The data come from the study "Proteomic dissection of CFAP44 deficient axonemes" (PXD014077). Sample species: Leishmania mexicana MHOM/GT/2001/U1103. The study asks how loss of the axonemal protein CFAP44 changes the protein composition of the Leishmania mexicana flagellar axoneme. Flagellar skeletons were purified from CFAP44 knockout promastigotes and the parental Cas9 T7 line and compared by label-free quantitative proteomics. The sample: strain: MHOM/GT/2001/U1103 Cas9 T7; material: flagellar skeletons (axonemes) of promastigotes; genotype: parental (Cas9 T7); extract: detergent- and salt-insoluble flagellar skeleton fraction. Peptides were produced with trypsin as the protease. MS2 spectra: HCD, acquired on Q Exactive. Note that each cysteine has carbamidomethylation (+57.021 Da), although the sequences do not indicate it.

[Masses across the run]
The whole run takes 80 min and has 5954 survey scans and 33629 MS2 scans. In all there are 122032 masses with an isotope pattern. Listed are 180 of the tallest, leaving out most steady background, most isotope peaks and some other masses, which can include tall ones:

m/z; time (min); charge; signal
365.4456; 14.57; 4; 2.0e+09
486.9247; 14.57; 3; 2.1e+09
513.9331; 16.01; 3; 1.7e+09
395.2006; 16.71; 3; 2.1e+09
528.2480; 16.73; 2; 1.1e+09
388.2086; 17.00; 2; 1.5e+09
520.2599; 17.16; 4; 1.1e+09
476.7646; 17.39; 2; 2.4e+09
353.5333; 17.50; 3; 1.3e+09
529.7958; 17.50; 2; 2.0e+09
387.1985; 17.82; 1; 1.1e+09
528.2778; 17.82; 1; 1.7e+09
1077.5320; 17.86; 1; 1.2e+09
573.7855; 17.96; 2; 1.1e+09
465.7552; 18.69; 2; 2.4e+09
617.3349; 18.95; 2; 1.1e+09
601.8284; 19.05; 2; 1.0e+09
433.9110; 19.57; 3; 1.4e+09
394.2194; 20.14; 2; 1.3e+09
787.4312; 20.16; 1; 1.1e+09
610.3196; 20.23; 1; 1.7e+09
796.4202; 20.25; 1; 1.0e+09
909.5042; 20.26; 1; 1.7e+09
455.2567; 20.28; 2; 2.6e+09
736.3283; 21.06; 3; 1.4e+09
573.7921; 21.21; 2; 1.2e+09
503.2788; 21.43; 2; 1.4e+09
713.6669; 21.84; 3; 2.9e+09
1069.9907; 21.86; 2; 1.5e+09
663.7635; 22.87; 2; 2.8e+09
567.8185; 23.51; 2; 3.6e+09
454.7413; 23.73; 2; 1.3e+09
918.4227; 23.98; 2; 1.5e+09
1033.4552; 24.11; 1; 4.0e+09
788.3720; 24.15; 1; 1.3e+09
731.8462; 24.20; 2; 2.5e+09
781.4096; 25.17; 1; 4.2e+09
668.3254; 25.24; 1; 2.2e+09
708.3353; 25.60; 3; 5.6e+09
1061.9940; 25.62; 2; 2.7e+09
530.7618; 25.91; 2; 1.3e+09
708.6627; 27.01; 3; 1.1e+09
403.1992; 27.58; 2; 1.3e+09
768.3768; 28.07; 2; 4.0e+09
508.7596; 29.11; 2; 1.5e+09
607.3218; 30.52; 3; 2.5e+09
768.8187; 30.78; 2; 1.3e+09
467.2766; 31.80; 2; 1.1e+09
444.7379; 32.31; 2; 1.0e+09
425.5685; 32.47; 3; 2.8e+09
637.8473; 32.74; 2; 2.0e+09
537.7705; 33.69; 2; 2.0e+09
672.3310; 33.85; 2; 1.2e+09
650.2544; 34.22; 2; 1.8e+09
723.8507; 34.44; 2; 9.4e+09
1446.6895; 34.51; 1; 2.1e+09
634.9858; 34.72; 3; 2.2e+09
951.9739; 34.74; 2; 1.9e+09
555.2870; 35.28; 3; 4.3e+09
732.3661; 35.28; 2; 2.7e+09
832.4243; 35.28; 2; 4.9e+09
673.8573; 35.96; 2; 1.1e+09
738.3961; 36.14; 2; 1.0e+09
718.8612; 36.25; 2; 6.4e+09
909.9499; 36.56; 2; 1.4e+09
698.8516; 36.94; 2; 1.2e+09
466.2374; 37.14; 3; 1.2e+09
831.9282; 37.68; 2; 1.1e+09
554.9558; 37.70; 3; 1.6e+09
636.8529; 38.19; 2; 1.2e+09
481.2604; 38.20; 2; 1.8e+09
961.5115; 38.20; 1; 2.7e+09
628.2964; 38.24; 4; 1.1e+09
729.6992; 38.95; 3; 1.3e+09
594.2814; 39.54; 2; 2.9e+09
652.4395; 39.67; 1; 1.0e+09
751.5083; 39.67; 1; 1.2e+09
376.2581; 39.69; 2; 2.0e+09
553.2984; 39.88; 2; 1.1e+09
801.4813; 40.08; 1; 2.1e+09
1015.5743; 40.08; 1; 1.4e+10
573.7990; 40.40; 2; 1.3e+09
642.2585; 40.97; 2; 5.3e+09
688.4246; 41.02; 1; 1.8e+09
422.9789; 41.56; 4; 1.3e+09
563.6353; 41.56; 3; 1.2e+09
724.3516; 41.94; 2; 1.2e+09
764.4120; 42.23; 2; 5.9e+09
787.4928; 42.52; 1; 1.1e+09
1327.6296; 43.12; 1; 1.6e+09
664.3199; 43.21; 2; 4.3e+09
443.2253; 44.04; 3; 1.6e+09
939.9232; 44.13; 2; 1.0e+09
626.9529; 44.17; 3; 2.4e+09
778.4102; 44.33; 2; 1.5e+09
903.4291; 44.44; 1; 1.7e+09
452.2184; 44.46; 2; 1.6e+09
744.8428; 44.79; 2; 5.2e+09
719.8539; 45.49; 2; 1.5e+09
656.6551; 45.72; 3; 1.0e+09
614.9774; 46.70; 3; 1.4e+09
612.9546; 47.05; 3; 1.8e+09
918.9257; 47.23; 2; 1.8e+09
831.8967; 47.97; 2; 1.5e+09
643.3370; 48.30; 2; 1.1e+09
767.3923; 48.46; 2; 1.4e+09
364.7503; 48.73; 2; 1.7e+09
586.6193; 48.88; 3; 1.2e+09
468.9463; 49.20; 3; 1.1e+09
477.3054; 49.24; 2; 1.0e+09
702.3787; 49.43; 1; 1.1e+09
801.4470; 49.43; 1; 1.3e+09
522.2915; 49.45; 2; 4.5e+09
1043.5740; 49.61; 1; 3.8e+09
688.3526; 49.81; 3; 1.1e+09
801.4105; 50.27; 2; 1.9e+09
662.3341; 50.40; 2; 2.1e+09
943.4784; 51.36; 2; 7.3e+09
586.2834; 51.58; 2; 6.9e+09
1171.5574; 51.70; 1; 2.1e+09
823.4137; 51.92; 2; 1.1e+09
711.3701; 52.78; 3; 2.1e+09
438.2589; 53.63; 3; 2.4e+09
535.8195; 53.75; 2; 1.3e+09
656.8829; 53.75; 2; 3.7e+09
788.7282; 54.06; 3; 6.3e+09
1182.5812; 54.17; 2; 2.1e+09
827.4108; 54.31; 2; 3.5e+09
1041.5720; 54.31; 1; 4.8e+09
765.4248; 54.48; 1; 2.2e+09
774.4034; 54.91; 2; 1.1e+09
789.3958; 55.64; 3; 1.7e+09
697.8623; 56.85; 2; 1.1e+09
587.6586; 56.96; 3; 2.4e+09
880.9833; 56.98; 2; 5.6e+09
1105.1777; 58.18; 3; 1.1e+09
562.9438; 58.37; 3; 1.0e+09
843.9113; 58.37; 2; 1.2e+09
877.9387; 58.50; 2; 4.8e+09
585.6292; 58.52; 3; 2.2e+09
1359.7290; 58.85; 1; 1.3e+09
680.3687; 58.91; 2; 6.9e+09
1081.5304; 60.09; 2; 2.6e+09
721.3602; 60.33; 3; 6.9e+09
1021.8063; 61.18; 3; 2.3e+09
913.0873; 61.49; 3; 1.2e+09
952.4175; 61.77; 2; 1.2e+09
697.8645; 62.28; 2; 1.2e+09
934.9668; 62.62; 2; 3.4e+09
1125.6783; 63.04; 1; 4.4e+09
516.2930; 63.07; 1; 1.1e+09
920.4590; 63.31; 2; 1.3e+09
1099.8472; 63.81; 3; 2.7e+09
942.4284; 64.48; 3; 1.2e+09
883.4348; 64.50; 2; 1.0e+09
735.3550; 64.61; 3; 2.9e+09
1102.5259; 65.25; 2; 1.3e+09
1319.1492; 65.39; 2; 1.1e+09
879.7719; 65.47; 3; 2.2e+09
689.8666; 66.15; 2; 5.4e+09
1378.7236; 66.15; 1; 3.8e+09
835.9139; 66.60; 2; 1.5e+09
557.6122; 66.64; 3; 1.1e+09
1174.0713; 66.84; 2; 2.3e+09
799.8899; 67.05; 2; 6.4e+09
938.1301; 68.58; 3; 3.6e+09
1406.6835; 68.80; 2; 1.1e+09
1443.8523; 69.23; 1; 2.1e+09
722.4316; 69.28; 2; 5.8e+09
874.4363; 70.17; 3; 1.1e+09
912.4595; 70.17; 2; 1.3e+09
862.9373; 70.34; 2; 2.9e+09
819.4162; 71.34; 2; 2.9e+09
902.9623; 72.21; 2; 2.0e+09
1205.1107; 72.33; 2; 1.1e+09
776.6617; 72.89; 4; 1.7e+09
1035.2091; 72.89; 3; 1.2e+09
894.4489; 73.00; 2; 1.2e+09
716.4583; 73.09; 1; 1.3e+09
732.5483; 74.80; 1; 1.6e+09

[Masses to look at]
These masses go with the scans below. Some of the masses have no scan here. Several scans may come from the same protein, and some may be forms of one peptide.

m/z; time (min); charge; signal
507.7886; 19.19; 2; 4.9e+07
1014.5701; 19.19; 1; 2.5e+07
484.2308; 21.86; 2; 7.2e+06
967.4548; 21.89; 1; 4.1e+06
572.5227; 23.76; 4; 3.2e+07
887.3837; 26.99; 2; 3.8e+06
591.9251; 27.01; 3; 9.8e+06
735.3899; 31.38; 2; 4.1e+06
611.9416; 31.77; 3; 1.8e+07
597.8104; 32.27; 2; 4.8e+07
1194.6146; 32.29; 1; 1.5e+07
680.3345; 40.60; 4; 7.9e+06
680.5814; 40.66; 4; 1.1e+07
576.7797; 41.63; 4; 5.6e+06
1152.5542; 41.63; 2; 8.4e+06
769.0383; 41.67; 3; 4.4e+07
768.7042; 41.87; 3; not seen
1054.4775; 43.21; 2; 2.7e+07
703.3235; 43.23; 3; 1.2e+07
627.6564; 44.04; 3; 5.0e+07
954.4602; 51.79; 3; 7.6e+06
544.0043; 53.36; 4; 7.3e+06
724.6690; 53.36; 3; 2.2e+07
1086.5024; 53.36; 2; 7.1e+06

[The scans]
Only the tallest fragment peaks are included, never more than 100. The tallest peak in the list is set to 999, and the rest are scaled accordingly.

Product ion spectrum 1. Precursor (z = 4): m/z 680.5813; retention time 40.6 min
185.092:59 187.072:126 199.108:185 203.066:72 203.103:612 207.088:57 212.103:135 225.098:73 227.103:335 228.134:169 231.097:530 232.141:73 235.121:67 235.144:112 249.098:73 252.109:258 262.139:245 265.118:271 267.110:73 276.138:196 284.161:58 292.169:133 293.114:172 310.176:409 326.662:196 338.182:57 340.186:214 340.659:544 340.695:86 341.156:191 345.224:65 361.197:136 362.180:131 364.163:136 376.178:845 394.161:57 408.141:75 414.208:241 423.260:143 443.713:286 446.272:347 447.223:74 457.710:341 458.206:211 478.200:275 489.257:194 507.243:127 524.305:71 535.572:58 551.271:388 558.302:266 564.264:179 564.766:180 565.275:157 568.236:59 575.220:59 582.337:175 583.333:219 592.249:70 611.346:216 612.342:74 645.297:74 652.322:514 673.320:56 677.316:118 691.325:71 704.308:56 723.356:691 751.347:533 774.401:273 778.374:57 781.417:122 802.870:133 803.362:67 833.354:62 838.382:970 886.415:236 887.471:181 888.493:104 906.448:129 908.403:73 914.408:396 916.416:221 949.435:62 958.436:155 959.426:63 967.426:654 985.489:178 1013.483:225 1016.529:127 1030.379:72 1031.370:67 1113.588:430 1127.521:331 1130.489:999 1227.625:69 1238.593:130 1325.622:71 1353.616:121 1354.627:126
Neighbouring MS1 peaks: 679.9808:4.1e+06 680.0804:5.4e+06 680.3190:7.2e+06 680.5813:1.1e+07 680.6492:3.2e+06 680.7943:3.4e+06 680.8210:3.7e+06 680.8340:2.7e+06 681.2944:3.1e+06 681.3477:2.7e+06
Suggested sequence: DAARHEAYVNPEHNPELYSTLYK as its M+2 isotope (0.98)
Interpreted peaks: 187.072: b2; 276.138: b5^2+; 310.176: y2; 340.186: int PEL; 340.659: b6^2+; 364.163: int PEH; 376.178: b7^2+; 414.208: b4; 423.260: y3; 457.710: b8^2+; 507.243: b9^2+; 524.305: y4; 535.572: b14^3+; 551.271: b5; 564.264: b10^2+; 564.766: b10^2+ iso1; 611.346: y5; 677.316: b12^2+; 691.325: int PELYST; 723.356: a7; 751.347: b7; 774.401: y6; 802.870: b14^2+; 886.415: a8; 914.408: b8; 985.489: a9; 1013.483: b9; 1016.529: y8; 1113.588: y9; 1127.521: b10; 1227.625: y10; 1325.622: a12; 1353.616: b12; 1354.627: b12 iso1

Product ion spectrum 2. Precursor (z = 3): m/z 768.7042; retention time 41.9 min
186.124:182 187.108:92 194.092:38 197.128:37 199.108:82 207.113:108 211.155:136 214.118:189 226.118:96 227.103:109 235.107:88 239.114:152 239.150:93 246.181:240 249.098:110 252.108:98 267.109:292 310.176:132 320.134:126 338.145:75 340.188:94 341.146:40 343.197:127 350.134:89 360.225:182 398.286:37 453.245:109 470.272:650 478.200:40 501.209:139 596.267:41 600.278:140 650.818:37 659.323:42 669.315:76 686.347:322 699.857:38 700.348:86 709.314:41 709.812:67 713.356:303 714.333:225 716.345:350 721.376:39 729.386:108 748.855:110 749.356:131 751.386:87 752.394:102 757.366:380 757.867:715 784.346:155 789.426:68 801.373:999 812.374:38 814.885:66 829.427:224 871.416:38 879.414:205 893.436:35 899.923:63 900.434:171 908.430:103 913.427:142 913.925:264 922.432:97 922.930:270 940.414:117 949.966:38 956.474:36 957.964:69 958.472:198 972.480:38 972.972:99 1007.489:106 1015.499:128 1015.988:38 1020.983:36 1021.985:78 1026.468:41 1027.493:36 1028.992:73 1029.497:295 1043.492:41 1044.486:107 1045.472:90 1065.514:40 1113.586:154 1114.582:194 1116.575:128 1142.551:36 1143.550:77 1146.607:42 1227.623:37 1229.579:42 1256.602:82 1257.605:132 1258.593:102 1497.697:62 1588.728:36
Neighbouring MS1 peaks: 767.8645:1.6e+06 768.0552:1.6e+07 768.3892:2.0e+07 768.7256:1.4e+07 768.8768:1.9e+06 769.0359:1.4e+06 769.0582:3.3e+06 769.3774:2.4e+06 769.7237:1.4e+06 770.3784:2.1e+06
Suggested sequence: HEAYVNPEHNPELYSTLYK (0.99)
Interpreted peaks: 239.114: a2; 249.098: b2-H2O; 267.109: b2; 310.176: y2; 320.134: b3-H2O; 338.145: b3; 501.209: b4; 596.267: b10^2+; 600.278: b5; 709.314: b12^2+; 709.812: b12^2+ iso1; 757.366: y6-NH3; 893.436: y15-H2O^2+; 940.414: b8; 1113.586: y9; 1114.582: y9 iso1; 1227.623: y10

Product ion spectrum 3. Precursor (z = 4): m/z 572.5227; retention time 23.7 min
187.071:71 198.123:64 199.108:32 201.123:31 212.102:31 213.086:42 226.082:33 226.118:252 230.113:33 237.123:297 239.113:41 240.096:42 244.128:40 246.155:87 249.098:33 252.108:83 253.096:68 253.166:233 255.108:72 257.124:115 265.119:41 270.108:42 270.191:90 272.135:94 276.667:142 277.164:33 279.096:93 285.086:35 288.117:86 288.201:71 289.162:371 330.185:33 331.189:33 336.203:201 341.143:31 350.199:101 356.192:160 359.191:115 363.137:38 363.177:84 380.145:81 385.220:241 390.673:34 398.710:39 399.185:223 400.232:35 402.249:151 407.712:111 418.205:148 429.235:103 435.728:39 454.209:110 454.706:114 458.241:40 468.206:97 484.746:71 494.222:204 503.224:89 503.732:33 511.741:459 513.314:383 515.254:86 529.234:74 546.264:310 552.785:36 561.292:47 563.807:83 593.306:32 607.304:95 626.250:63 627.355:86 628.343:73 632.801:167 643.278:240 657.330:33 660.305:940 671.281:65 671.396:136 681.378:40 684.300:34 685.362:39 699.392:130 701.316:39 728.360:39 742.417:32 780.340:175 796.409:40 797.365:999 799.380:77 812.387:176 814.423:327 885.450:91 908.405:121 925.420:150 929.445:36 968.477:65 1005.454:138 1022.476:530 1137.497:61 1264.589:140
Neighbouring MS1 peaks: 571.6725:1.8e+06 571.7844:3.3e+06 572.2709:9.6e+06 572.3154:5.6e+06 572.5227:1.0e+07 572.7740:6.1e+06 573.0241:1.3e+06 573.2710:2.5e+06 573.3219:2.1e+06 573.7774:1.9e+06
Suggested sequence: IRDKWDATYDPQHNQENR as its M+1 isotope (0.99)
Interpreted peaks: 187.071: int DA; 198.123: int PQ-CO; 213.086: int DP; 226.118: int PQ; 244.128: int DK; 252.108: int HN; 253.166: b2-NH3; 265.119: y4-NH3^2+; 270.108: int DAT-H2O; 270.191: b2; 272.135: y2-NH3; 279.096: int YD; 288.117: int DAT; 289.162: y2; 341.143: int DPQ; 350.199: b5^2+; 363.177: int PQH; 380.145: int TYD; 385.220: b3; 390.673: y6-NH3^2+; 398.710: b6-H2O^2+; 399.185: y6^2+; 400.232: int RDK; 407.712: b6^2+; 418.205: y3; 454.209: y7-H2O^2+; 454.706: y7-NH3^2+; 484.746: b8-H2O^2+; 503.224: y8-NH3^2+; 511.741: y8^2+; 513.314: b4; 529.234: y4-NH3; 546.264: y4; 632.801: b10^2+; 643.278: y5-NH3; 660.305: y5; 671.396: a5; 681.378: b5-H2O; 699.392: b5; 701.316: y11^2+; 780.340: y6-NH3; 796.409: b6-H2O; 797.365: y6; 814.423: b6; 885.450: b7; 908.405: y7-NH3; 925.420: y7; 1005.454: y8-NH3; 1022.476: y8; 1137.497: y9; 1264.589: b10

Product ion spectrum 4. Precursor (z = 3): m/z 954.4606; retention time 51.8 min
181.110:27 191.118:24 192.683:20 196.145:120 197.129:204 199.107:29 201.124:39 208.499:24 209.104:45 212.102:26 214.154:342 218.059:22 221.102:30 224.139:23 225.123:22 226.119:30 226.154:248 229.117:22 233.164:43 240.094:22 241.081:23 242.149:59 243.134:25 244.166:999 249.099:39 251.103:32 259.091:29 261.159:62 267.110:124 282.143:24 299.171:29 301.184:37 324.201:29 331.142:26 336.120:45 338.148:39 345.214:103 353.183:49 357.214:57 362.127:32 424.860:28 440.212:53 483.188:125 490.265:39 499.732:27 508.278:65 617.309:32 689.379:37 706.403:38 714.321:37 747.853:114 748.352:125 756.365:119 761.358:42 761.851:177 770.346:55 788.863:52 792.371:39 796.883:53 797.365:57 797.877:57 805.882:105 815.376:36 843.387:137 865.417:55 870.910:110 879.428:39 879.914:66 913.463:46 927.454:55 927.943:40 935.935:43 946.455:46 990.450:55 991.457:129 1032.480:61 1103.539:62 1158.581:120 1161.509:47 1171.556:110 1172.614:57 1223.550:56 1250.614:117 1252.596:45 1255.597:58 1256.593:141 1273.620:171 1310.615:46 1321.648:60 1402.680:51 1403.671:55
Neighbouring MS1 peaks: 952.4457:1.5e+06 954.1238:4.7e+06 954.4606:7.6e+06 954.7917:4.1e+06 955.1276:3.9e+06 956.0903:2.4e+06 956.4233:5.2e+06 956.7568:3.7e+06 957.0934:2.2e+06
Suggested sequence: QIGAYRKPEDDEHAFLFGYDYTPK as its M+1 isotope (0.99)
Interpreted peaks: 181.110: int HA-CO; 199.107: int TP; 209.104: int HA; 214.154: a2; 224.139: b2-H2O; 225.123: b2-NH3; 226.154: y2-H2O; 233.164: int FL-CO; 242.149: b2; 244.166: y2; 249.099: int EH-H2O; 261.159: int FL; 267.110: int EH; 282.143: b3-NH3; 299.171: b3; 336.120: int GYD; 338.148: int EHA; 345.214: y3; 353.183: b4-NH3; 483.188: int FGYD; 490.265: y4-H2O; 508.278: y4; 689.379: b6; 761.358: b13-H2O^2+; 761.851: b13-NH3^2+; 796.883: b14-H2O^2+; 797.365: b14-NH3^2+; 805.882: b14^2+; 843.387: y7; 870.910: b15-NH3^2+; 879.428: b15^2+; 927.454: b16-NH3^2+; 990.450: y8; 991.457: y8 iso1; 1103.539: y9; 1158.581: b10; 1250.614: y10; 1255.597: b11-H2O; 1256.593: b11-NH3; 1273.620: b11; 1321.648: y11; 1402.680: b12

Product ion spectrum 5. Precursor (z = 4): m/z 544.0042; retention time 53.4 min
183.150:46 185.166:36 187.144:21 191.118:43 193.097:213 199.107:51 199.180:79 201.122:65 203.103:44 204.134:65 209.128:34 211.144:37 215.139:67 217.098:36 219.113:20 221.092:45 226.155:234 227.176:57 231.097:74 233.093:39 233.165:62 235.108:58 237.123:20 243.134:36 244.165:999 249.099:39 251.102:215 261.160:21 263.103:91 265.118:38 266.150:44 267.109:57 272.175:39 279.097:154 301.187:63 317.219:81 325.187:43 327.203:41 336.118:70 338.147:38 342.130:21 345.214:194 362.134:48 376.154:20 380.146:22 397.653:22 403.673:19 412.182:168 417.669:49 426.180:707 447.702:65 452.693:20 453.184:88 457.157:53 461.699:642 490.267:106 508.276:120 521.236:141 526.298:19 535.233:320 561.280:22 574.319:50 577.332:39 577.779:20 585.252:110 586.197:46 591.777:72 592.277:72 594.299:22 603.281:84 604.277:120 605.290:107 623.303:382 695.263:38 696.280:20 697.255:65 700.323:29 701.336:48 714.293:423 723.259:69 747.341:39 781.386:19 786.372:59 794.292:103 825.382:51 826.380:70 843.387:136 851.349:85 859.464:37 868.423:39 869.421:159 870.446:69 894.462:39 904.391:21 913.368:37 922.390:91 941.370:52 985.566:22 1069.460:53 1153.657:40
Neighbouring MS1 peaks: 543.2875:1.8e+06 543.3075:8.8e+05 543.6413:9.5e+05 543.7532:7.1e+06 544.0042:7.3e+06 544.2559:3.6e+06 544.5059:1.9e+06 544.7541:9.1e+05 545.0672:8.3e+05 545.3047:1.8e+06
Suggested sequence: KPEDDEHAFLFGYDYTPK as its M+1 isotope (0.99)
Interpreted peaks: 191.118: int AF-CO; 193.097: int GY-CO; 199.107: int TP; 209.128: b2-NH3; 219.113: int AF; 221.092: int GY; 226.155: b2; 233.165: int FL-CO; 237.123: int YT-CO; 244.165: y2; 249.099: int EH-H2O; 251.102: int YD-CO; 261.160: int FL; 265.118: int YT; 267.109: int EH; 279.097: int YD; 327.203: a3; 336.118: int GYD; 338.147: int EHA; 342.130: int PED; 345.214: y3; 362.134: int DYT-H2O; 380.146: int DYT; 417.669: b7-NH3^2+; 426.180: b7^2+; 452.693: b8-H2O^2+; 453.184: b8-NH3^2+; 457.157: int PEDD; 461.699: b8^2+; 490.267: y4-H2O; 508.276: y4; 535.233: b9^2+; 585.252: b5; 586.197: int PEDDE; 591.777: b10^2+; 592.277: b10^2+ iso1; 605.290: y5-H2O; 623.303: y5; 696.280: b6-H2O; 714.293: b6; 723.259: int PEDDEH; 786.372: y6; 825.382: y7-H2O; 826.380: y7-H2O iso1; 843.387: y7; 851.349: b7; 922.390: b8; 1069.460: b9

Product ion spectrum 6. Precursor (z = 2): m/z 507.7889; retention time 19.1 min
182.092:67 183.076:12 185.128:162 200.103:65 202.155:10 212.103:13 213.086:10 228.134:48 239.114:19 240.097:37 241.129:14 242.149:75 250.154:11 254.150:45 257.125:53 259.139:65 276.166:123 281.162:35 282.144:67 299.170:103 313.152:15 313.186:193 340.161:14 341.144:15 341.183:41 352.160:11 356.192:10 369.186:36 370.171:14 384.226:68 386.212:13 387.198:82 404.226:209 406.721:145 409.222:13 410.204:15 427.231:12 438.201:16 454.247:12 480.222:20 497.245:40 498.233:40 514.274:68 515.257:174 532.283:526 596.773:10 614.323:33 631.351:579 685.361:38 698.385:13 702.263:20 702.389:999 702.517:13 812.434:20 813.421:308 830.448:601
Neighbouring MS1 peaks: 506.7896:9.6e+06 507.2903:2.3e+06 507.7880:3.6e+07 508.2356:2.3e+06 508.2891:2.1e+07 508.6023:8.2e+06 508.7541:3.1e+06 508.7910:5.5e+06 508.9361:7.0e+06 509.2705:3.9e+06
Suggested sequence: ALQAVQQTR (0.99)
Interpreted peaks: 185.128: b2; 200.103: int QA; 228.134: int VQ; 242.149: int LQ; 257.125: int QQ; 259.139: y2-NH3; 276.166: y2; 299.170: int QAV; 313.186: b3; 356.192: int VQQ; 384.226: b4; 386.212: y3-H2O; 387.198: y3-NH3; 404.226: y3; 406.721: y7-H2O^2+; 427.231: int QAVQ; 514.274: y4-H2O; 515.257: y4-NH3; 532.283: y4; 614.323: y5-NH3; 631.351: y5; 685.361: y6-NH3; 702.389: y6; 812.434: y7-H2O; 813.421: y7-NH3; 830.448: y7

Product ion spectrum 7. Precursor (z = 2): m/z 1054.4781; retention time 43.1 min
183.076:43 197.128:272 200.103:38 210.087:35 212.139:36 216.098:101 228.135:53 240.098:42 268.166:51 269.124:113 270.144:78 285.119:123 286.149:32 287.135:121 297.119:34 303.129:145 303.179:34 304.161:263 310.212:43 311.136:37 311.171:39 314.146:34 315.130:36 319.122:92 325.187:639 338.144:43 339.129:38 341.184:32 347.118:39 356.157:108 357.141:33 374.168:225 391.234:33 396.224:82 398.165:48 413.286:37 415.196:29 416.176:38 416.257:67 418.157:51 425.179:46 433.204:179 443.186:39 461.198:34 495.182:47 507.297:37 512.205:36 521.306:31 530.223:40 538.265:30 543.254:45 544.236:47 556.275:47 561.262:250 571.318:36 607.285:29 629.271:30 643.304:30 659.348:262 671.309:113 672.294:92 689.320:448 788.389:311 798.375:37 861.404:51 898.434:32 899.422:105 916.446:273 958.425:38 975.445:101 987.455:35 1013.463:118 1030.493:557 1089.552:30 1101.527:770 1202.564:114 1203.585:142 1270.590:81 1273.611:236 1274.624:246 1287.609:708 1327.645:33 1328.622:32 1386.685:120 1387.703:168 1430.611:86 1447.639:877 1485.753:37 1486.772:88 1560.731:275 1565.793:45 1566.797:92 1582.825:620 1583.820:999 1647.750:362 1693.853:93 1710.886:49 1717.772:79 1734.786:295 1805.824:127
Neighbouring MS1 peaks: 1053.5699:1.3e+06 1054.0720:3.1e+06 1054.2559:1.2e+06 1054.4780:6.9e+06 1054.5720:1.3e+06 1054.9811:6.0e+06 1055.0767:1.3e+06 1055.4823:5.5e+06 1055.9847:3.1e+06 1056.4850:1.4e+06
Suggested sequence: SSQASSLCWANQVQQEER (0.99)
Interpreted peaks: 200.103: int QA; 216.098: int SQ; 228.135: int QV; 285.119: b3-H2O; 286.149: y2-H2O; 287.135: y2-NH3; 303.129: b3; 304.161: y2; 314.146: int ANQ; 319.122: int CW-CO; 347.118: int CW; 356.157: b4-H2O; 357.141: b4-NH3; 374.168: b4; 415.196: y3-H2O; 416.176: y3-NH3; 418.157: int CWA; 433.204: y3; 443.186: b5-H2O; 461.198: b5; 530.223: b6-H2O; 543.254: y4-H2O; 544.236: y4-NH3; 561.262: y4; 643.304: b7-H2O; 671.309: y5-H2O; 672.294: y5-NH3; 689.320: y5; 788.389: y6; 898.434: y7-H2O; 899.422: y7-NH3; 916.446: y7; 1013.463: y8-NH3; 1030.493: y8; 1101.527: y9; 1270.590: y10-NH3; 1287.609: y10; 1430.611: y11-NH3; 1447.639: y11; 1560.731: y12; 1647.750: y13; 1717.772: y14-NH3; 1734.786: y14; 1805.824: y15
Further peaks fit a co-eluting peptide: KAPVQPVLANINSDNELQR/2 at m/z 1053.57, with 303.179: y2; 659.348: y5; 861.404: y7; 975.445: y8; 1273.611: y11; 1582.825: y14; 1710.886: y15

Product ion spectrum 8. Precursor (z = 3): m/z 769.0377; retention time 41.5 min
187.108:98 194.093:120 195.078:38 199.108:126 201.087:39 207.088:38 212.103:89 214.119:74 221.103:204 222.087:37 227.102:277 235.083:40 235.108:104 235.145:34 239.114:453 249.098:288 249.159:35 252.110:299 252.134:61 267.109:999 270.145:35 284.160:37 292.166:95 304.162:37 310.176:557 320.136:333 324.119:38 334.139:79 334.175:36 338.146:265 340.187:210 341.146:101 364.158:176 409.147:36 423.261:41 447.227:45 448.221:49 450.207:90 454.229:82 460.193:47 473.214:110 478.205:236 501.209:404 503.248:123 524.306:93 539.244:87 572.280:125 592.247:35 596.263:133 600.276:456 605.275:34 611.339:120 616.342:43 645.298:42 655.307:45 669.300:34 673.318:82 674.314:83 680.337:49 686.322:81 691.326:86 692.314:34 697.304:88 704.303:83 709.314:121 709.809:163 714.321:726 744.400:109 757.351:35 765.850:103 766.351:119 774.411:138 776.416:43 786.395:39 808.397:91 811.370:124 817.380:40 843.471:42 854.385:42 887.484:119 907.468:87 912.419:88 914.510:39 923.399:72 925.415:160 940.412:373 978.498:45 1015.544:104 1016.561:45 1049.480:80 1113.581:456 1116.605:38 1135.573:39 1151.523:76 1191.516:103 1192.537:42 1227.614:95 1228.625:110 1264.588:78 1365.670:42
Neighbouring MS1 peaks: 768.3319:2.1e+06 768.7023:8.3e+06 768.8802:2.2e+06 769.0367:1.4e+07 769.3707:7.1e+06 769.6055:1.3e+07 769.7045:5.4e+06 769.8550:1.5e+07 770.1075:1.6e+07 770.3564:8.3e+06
Suggested sequence: HEAYVNPEHNPELYSTLYK as its M+1 isotope (0.99)
Interpreted peaks: 199.108: int PE-CO; 201.087: int EA; 212.103: int NP; 214.119: int VN; 227.102: int PE; 235.108: int AY; 239.114: a2; 249.098: b2-H2O; 252.110: int HN; 267.109: b2; 292.166: y2-H2O; 310.176: y2; 320.136: b3-H2O; 334.175: int AYV; 338.146: b3; 340.187: int PEL; 341.146: int NPE; 364.158: int PEH; 423.261: y3; 448.221: int AYVN; 454.229: int NPEL; 473.214: a4; 478.205: int NPEH; 501.209: b4; 503.248: int PELY; 524.306: y4; 539.244: b9^2+; 572.280: a5; 596.263: b10^2+; 600.276: b5; 611.339: y5; 686.322: a6; 691.326: int PELYST; 704.303: int PEHNPE; 709.314: b12^2+; 714.321: b6; 765.850: b13^2+; 766.351: b13^2+ iso1; 774.411: y6; 811.370: b7; 887.484: y7; 912.419: a8; 923.399: b8-NH3; 940.412: b8; 1113.581: y9; 1191.516: b10; 1227.614: y10; 1228.625: y10 iso1

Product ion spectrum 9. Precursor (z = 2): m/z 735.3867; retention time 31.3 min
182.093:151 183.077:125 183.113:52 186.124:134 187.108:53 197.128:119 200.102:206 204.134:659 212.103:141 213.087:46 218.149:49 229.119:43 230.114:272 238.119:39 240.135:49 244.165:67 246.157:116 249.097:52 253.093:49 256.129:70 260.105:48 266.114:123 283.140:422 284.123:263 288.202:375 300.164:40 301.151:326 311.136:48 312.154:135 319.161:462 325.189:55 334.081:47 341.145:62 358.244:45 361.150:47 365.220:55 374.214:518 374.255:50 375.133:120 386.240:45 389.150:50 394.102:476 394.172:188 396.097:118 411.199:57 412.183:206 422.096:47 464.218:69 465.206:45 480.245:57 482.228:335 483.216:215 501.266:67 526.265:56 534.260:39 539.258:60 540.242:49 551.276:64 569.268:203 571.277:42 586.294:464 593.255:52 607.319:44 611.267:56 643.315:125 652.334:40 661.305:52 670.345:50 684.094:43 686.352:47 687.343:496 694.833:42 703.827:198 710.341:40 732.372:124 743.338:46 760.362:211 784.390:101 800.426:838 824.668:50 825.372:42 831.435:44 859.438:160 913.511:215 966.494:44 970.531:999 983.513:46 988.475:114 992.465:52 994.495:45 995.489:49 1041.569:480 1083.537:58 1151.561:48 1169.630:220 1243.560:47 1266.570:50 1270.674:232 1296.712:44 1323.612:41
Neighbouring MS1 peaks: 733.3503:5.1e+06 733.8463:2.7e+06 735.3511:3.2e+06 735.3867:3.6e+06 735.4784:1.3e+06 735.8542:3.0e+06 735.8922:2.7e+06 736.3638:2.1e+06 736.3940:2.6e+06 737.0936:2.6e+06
Suggested sequence: QATQAGIITPDQAR (0.99)
Interpreted peaks: 182.093: b2-H2O; 183.077: b2-NH3; 200.102: b2; 212.103: int TQ-H2O; 213.087: int PD; 230.114: int TQ; 246.157: y2; 283.140: b3-H2O; 284.123: b3-NH3; 301.151: b3; 341.145: int PDQ; 374.214: y3; 411.199: b4-H2O; 412.183: b4-NH3; 482.228: b5-H2O; 483.216: b5-NH3; 539.258: b6-H2O; 540.242: b6-NH3; 569.268: y5-NH3; 586.294: y5; 652.334: b7-H2O; 670.345: b7; 687.343: y6; 800.426: y7; 913.511: y8; 970.531: y9; 1041.569: y10; 1169.630: y11; 1270.674: y12
Further peaks fit a co-eluting peptide: KGSLDCVVEYNGK/2 at m/z 734.86, with 186.124: b2; 204.134: y2; 386.240: b4; 501.266: b5; 760.362: b7; 859.438: b8; 988.475: b9

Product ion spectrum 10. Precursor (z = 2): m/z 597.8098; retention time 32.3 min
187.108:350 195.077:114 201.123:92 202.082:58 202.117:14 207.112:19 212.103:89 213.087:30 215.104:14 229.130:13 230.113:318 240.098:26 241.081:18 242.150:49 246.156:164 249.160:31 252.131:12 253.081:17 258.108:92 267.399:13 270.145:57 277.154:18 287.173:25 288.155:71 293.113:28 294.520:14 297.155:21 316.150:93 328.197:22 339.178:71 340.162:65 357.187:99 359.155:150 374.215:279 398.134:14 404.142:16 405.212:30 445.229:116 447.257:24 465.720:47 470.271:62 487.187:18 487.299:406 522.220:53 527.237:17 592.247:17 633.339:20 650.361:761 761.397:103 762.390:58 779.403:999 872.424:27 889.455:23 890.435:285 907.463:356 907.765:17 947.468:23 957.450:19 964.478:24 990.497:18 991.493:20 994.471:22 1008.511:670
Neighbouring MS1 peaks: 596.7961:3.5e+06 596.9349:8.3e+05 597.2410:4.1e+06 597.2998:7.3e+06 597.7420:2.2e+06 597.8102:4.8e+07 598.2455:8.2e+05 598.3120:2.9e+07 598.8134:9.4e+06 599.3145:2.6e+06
Suggested sequence: SVTQEYLQAR (0.99)
Interpreted peaks: 187.108: b2; 201.123: int VT; 202.117: int TQ-CO; 212.103: int TQ-H2O; 229.130: y2-NH3; 230.113: int TQ; 240.098: int QE-H2O; 242.150: int LQ; 246.156: y2; 249.160: int YL-CO; 258.108: int QE; 270.145: b3-H2O; 277.154: int YL; 288.155: b3; 293.113: int EY; 357.187: y3-NH3; 359.155: int TQE; 374.215: y3; 405.212: int YLQ; 445.229: y7-H2O^2+; 470.271: y4-NH3; 487.299: y4; 522.220: int TQEY; 633.339: y5-NH3; 650.361: y5; 761.397: y6-H2O; 779.403: y6; 889.455: y7-H2O; 890.435: y7-NH3; 907.463: y7; 990.497: y8-H2O; 991.493: y8-NH3; 1008.511: y8

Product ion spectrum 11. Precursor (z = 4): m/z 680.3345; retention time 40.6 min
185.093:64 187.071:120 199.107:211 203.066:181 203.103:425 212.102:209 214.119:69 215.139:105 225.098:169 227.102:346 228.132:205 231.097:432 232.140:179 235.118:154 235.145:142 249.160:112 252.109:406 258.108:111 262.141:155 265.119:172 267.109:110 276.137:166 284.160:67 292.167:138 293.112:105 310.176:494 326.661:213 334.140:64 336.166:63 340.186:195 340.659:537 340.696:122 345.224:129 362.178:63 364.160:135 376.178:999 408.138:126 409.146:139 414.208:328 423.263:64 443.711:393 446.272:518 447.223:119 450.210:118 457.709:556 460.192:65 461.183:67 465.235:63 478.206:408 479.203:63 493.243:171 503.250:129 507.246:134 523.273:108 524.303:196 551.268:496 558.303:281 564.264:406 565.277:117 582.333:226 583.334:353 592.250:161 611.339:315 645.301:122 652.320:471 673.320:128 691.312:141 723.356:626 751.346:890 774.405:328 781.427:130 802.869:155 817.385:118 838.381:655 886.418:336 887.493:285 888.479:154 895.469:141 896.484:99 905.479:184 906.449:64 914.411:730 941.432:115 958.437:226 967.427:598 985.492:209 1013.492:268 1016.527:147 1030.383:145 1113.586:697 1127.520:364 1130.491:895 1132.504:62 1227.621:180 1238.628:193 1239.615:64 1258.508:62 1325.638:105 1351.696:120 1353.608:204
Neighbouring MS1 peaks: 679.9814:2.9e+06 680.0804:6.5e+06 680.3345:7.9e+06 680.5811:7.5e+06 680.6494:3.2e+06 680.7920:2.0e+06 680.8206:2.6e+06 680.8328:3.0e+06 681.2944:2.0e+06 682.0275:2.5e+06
Suggested sequence: DAARHEAYVNPEHNPELYSTLYK as its M+1 isotope (0.99)
Interpreted peaks: 187.071: b2; 258.108: b3; 276.137: b5^2+; 292.167: y2-H2O; 310.176: y2; 340.186: int PEL; 340.659: b6^2+; 364.160: int PEH; 376.178: b7^2+; 414.208: b4; 423.263: y3; 457.709: b8^2+; 465.235: int LYST; 478.206: int NPEH; 503.250: int PELY; 507.246: b9^2+; 523.273: a5; 524.303: y4; 551.268: b5; 564.264: b10^2+; 611.339: y5; 723.356: a7; 751.346: b7; 774.405: y6; 802.869: b14^2+; 886.418: a8; 887.493: y7; 914.411: b8; 1016.527: y8; 1113.586: y9; 1127.520: b10; 1227.621: y10; 1353.608: b12

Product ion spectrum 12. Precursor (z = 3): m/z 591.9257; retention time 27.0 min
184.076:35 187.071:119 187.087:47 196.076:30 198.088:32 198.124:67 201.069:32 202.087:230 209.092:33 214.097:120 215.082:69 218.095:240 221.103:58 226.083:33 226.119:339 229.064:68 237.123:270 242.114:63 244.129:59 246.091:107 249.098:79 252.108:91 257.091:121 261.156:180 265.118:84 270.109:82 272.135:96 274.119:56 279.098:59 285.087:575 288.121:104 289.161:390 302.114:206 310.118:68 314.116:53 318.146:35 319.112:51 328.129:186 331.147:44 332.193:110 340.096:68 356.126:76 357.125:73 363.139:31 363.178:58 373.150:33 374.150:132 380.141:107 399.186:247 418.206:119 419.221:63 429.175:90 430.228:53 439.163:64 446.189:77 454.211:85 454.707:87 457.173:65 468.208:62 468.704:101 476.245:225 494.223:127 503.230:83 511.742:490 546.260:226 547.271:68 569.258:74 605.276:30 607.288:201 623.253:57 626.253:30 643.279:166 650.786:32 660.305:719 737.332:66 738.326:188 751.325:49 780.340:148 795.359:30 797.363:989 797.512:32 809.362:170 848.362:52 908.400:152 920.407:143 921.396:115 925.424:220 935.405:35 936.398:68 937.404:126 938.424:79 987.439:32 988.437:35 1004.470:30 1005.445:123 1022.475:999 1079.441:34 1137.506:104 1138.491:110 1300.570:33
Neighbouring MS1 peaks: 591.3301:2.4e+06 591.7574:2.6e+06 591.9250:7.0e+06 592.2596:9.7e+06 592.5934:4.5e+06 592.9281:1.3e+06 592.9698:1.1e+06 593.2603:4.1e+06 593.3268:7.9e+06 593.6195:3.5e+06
Suggested sequence: WDATYDPQHNQENR (0.99)
Interpreted peaks: 187.071: int DA; 198.124: int PQ-CO; 226.119: int PQ; 237.123: int TY-CO; 252.108: int HN; 265.118: int TY; 270.109: int DAT-H2O; 272.135: y2-NH3; 274.119: a2; 279.098: int YD; 288.121: int DAT; 289.161: y2; 302.114: b2; 363.178: int PQH; 373.150: b3; 399.186: y6^2+; 418.206: y3; 454.211: y7-H2O^2+; 503.230: y8-NH3^2+; 511.742: y8^2+; 546.260: y4; 569.258: y9^2+; 605.276: int PQHNQ; 643.279: y5-NH3; 650.786: y10^2+; 660.305: y5; 780.340: y6-NH3; 797.363: y6; 908.400: y7-NH3; 925.424: y7; 1004.470: y8-H2O; 1005.445: y8-NH3; 1022.475: y8; 1137.506: y9; 1300.570: y10
Further peaks fit a co-eluting peptide: NMQAMMGSANK/2 at m/z 591.76, with 246.091: b2; 261.156: y2; 332.193: y3; 374.150: b3; 419.221: y4; 476.245: y5; 607.288: y6; 738.326: y7; 809.362: y8

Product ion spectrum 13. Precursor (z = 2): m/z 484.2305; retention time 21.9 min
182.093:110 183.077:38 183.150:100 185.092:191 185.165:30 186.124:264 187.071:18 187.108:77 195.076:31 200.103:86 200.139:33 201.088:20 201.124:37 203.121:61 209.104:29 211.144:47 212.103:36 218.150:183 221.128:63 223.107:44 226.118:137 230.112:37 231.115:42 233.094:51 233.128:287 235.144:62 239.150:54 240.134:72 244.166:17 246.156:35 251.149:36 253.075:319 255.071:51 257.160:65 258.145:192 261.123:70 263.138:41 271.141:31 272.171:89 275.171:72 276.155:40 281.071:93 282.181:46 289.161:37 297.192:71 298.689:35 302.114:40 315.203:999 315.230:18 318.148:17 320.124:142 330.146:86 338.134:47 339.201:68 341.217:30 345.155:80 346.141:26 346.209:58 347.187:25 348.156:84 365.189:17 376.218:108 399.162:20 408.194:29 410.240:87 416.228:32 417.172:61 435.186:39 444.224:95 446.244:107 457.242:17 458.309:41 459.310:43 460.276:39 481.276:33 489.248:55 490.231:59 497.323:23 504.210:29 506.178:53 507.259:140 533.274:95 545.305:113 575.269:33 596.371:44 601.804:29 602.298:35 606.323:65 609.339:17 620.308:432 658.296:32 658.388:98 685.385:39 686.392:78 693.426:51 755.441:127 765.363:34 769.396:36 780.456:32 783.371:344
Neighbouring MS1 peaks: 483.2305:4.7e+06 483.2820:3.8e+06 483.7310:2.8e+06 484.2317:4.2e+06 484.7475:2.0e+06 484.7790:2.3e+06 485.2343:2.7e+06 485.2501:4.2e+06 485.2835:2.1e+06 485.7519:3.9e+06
Suggested sequence: SPYSSMPAK (0.99)
Interpreted peaks: 185.092: b2; 200.139: y2-H2O; 201.124: y2-NH3; 218.150: y2; 297.192: y3-H2O; 315.203: y3; 320.124: int YSS-H2O; 330.146: b3-H2O; 338.134: int YSS; 348.156: b3; 417.172: b4-H2O; 435.186: b4; 446.244: y4; 504.210: b5-H2O; 533.274: y5; 602.298: y6-H2O; 620.308: y6; 765.363: y7-H2O; 783.371: y7

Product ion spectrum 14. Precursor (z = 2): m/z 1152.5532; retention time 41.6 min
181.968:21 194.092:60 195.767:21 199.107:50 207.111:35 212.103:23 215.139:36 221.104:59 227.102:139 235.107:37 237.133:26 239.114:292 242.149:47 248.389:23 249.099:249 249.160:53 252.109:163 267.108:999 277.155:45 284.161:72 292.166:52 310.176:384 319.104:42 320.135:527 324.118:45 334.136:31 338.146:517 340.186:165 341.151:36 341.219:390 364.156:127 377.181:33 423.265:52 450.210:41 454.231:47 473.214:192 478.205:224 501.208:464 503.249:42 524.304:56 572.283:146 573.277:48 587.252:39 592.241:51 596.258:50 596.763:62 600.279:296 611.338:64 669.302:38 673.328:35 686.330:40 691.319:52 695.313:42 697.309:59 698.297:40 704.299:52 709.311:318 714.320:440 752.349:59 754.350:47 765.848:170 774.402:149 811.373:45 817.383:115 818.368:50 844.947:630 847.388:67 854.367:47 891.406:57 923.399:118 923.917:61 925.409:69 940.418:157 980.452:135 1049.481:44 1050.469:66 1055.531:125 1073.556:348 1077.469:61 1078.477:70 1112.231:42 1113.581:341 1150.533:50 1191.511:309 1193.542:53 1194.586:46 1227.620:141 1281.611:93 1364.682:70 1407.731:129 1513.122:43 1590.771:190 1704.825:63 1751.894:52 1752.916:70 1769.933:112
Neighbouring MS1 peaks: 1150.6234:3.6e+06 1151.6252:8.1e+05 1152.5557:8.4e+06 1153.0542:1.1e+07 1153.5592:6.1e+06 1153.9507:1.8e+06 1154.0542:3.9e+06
Same neutral mass as scan 2, in a different charge state and at about the same time. The peaks in common include scan 2's b4, b5, b8, b10^2+, b12^2+, y2, y9 and y10.
Suggested sequence: HEAYVNPEHNPELYSTLYK (0.99)
Interpreted peaks: 199.107: int PE-CO; 207.111: int AY-CO; 212.103: int NP; 215.139: int TL; 227.102: int PE; 235.107: int AY; 239.114: a2; 249.099: b2-H2O; 249.160: int LY-CO; 252.109: int HN; 267.108: b2; 277.155: int LY; 292.166: y2-H2O; 310.176: y2; 320.135: b3-H2O; 338.146: b3; 340.186: int PEL; 377.181: int YVN; 423.265: y3; 454.231: int NPEL; 473.214: a4; 478.205: int NPEH; 501.208: b4; 503.249: int PELY; 524.304: y4; 572.283: a5; 587.252: b10-H2O^2+; 596.258: b10^2+; 596.763: b10^2+ iso1; 600.279: b5; 611.338: y5; 704.299: int PEHNPE; 709.311: b12^2+; 714.320: b6; 765.848: b13^2+; 774.402: y6; 811.373: b7; 847.388: b14^2+; 923.399: b8-NH3; 940.418: b8; 1049.481: a9; 1077.469: b9; 1078.477: b9 iso1; 1113.581: y9; 1191.511: b10; 1227.620: y10; 1364.682: y11; 1590.771: y13; 1704.825: y14

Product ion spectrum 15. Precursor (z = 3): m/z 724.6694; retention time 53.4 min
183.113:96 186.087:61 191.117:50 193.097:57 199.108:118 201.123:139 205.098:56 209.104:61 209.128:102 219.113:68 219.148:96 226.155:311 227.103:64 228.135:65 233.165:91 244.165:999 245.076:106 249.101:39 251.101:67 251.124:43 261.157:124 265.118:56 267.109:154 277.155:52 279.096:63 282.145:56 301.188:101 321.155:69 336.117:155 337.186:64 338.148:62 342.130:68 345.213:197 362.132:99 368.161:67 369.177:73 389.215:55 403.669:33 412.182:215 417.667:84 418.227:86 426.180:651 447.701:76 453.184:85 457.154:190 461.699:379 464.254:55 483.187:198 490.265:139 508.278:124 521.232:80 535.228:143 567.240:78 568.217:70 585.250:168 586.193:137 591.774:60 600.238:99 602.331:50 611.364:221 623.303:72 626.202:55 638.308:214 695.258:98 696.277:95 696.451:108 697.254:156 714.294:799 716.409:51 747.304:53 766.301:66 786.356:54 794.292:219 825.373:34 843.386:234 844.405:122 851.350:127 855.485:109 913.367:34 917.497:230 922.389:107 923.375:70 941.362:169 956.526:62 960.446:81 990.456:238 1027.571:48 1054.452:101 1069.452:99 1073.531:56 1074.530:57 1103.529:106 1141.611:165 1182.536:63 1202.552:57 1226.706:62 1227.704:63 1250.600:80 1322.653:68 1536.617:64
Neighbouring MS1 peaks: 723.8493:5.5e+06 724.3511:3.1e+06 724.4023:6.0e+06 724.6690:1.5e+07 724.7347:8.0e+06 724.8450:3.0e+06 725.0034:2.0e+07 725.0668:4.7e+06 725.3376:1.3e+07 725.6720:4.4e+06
Suggested sequence: KPEDDEHAFLFGYDYTPK (0.99)
Interpreted peaks: 191.117: int AF-CO; 199.108: int TP; 205.098: int FG; 209.104: int HA; 209.128: b2-NH3; 219.113: int AF; 226.155: b2; 227.103: b4-NH3^2+; 233.165: int FL-CO; 244.165: y2; 245.076: int ED; 251.101: int YD-CO; 261.157: int FL; 265.118: int YT; 267.109: int EH; 279.096: int YD; 336.117: int GYD; 337.186: b3-H2O; 338.148: int EHA; 342.130: int PED; 345.213: y3; 368.161: int FGY; 417.667: b7-NH3^2+; 426.180: b7^2+; 453.184: b8-NH3^2+; 457.154: int PEDD; 461.699: b8^2+; 483.187: int FGYD; 490.265: y4-H2O; 508.278: y4; 535.228: b9^2+; 567.240: b5-H2O; 568.217: b5-NH3; 585.250: b5; 591.774: b10^2+; 623.303: y5; 696.277: b6-H2O; 714.294: b6; 786.356: y6; 825.373: y7-H2O; 843.386: y7; 851.350: b7; 922.389: b8; 990.456: y8; 1069.452: b9; 1103.529: y9; 1182.536: b10; 1250.600: y10

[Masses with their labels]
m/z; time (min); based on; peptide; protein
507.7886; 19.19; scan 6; ALQAVQQTR; Uncharacterized protein (E9AQ56)
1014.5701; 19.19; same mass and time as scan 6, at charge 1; ALQAVQQTR; Uncharacterized protein (E9AQ56)
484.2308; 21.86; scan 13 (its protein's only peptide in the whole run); SPYSSMPAK; Peroxisomal membrane protein 4 (E9AYM1) (rests on one peptide)
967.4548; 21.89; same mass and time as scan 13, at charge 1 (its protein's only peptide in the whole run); SPYSSMPAK; Peroxisomal membrane protein 4 (E9AYM1) (rests on one peptide)
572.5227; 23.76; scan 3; IRDKWDATYDPQHNQENR as its M+1 isotope; Uncharacterized protein (E9AQ56)
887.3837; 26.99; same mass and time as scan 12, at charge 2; WDATYDPQHNQENR; Uncharacterized protein (E9AQ56)
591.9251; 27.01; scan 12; WDATYDPQHNQENR; Uncharacterized protein (E9AQ56)
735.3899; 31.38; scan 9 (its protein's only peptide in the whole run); QATQAGIITPDQAR; C2HC/C3H-type domain-containing protein (E9AKJ1) (rests on one peptide)
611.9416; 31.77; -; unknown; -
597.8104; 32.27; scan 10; SVTQEYLQAR; Uncharacterized protein (E9AQ56)
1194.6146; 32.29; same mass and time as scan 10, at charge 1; SVTQEYLQAR; Uncharacterized protein (E9AQ56)
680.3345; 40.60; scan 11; DAARHEAYVNPEHNPELYSTLYK as its M+1 isotope; Uncharacterized protein (E9AQ56)
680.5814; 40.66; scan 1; DAARHEAYVNPEHNPELYSTLYK as its M+2 isotope; Uncharacterized protein (E9AQ56)
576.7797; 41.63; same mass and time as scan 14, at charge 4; HEAYVNPEHNPELYSTLYK; Uncharacterized protein (E9AQ56)
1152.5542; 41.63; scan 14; HEAYVNPEHNPELYSTLYK; Uncharacterized protein (E9AQ56)
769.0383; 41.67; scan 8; HEAYVNPEHNPELYSTLYK as its M+1 isotope; Uncharacterized protein (E9AQ56)
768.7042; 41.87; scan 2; HEAYVNPEHNPELYSTLYK; Uncharacterized protein (E9AQ56)
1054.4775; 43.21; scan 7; SSQASSLCWANQVQQEER; Uncharacterized protein (E9AQ56)
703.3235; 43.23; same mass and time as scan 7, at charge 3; SSQASSLCWANQVQQEER; Uncharacterized protein (E9AQ56)
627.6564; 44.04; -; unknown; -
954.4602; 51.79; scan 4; QIGAYRKPEDDEHAFLFGYDYTPK as its M+1 isotope; Uncharacterized protein (E9AQ56)
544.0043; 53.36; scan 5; KPEDDEHAFLFGYDYTPK as its M+1 isotope; Uncharacterized protein (E9AQ56)
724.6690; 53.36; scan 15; KPEDDEHAFLFGYDYTPK; Uncharacterized protein (E9AQ56)
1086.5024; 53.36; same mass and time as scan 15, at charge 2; KPEDDEHAFLFGYDYTPK; Uncharacterized protein (E9AQ56)

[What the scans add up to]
- Scans 1, 2, 3, 4, 5, 6, 7, 8, 10, 11, 12, 14 and 15: 9 peptides of Uncharacterized protein (LMXM_15_0590, E9AQ56). These scans cover residues 33-77, 80-102, 153-162 and 212-235 of its 235 residues.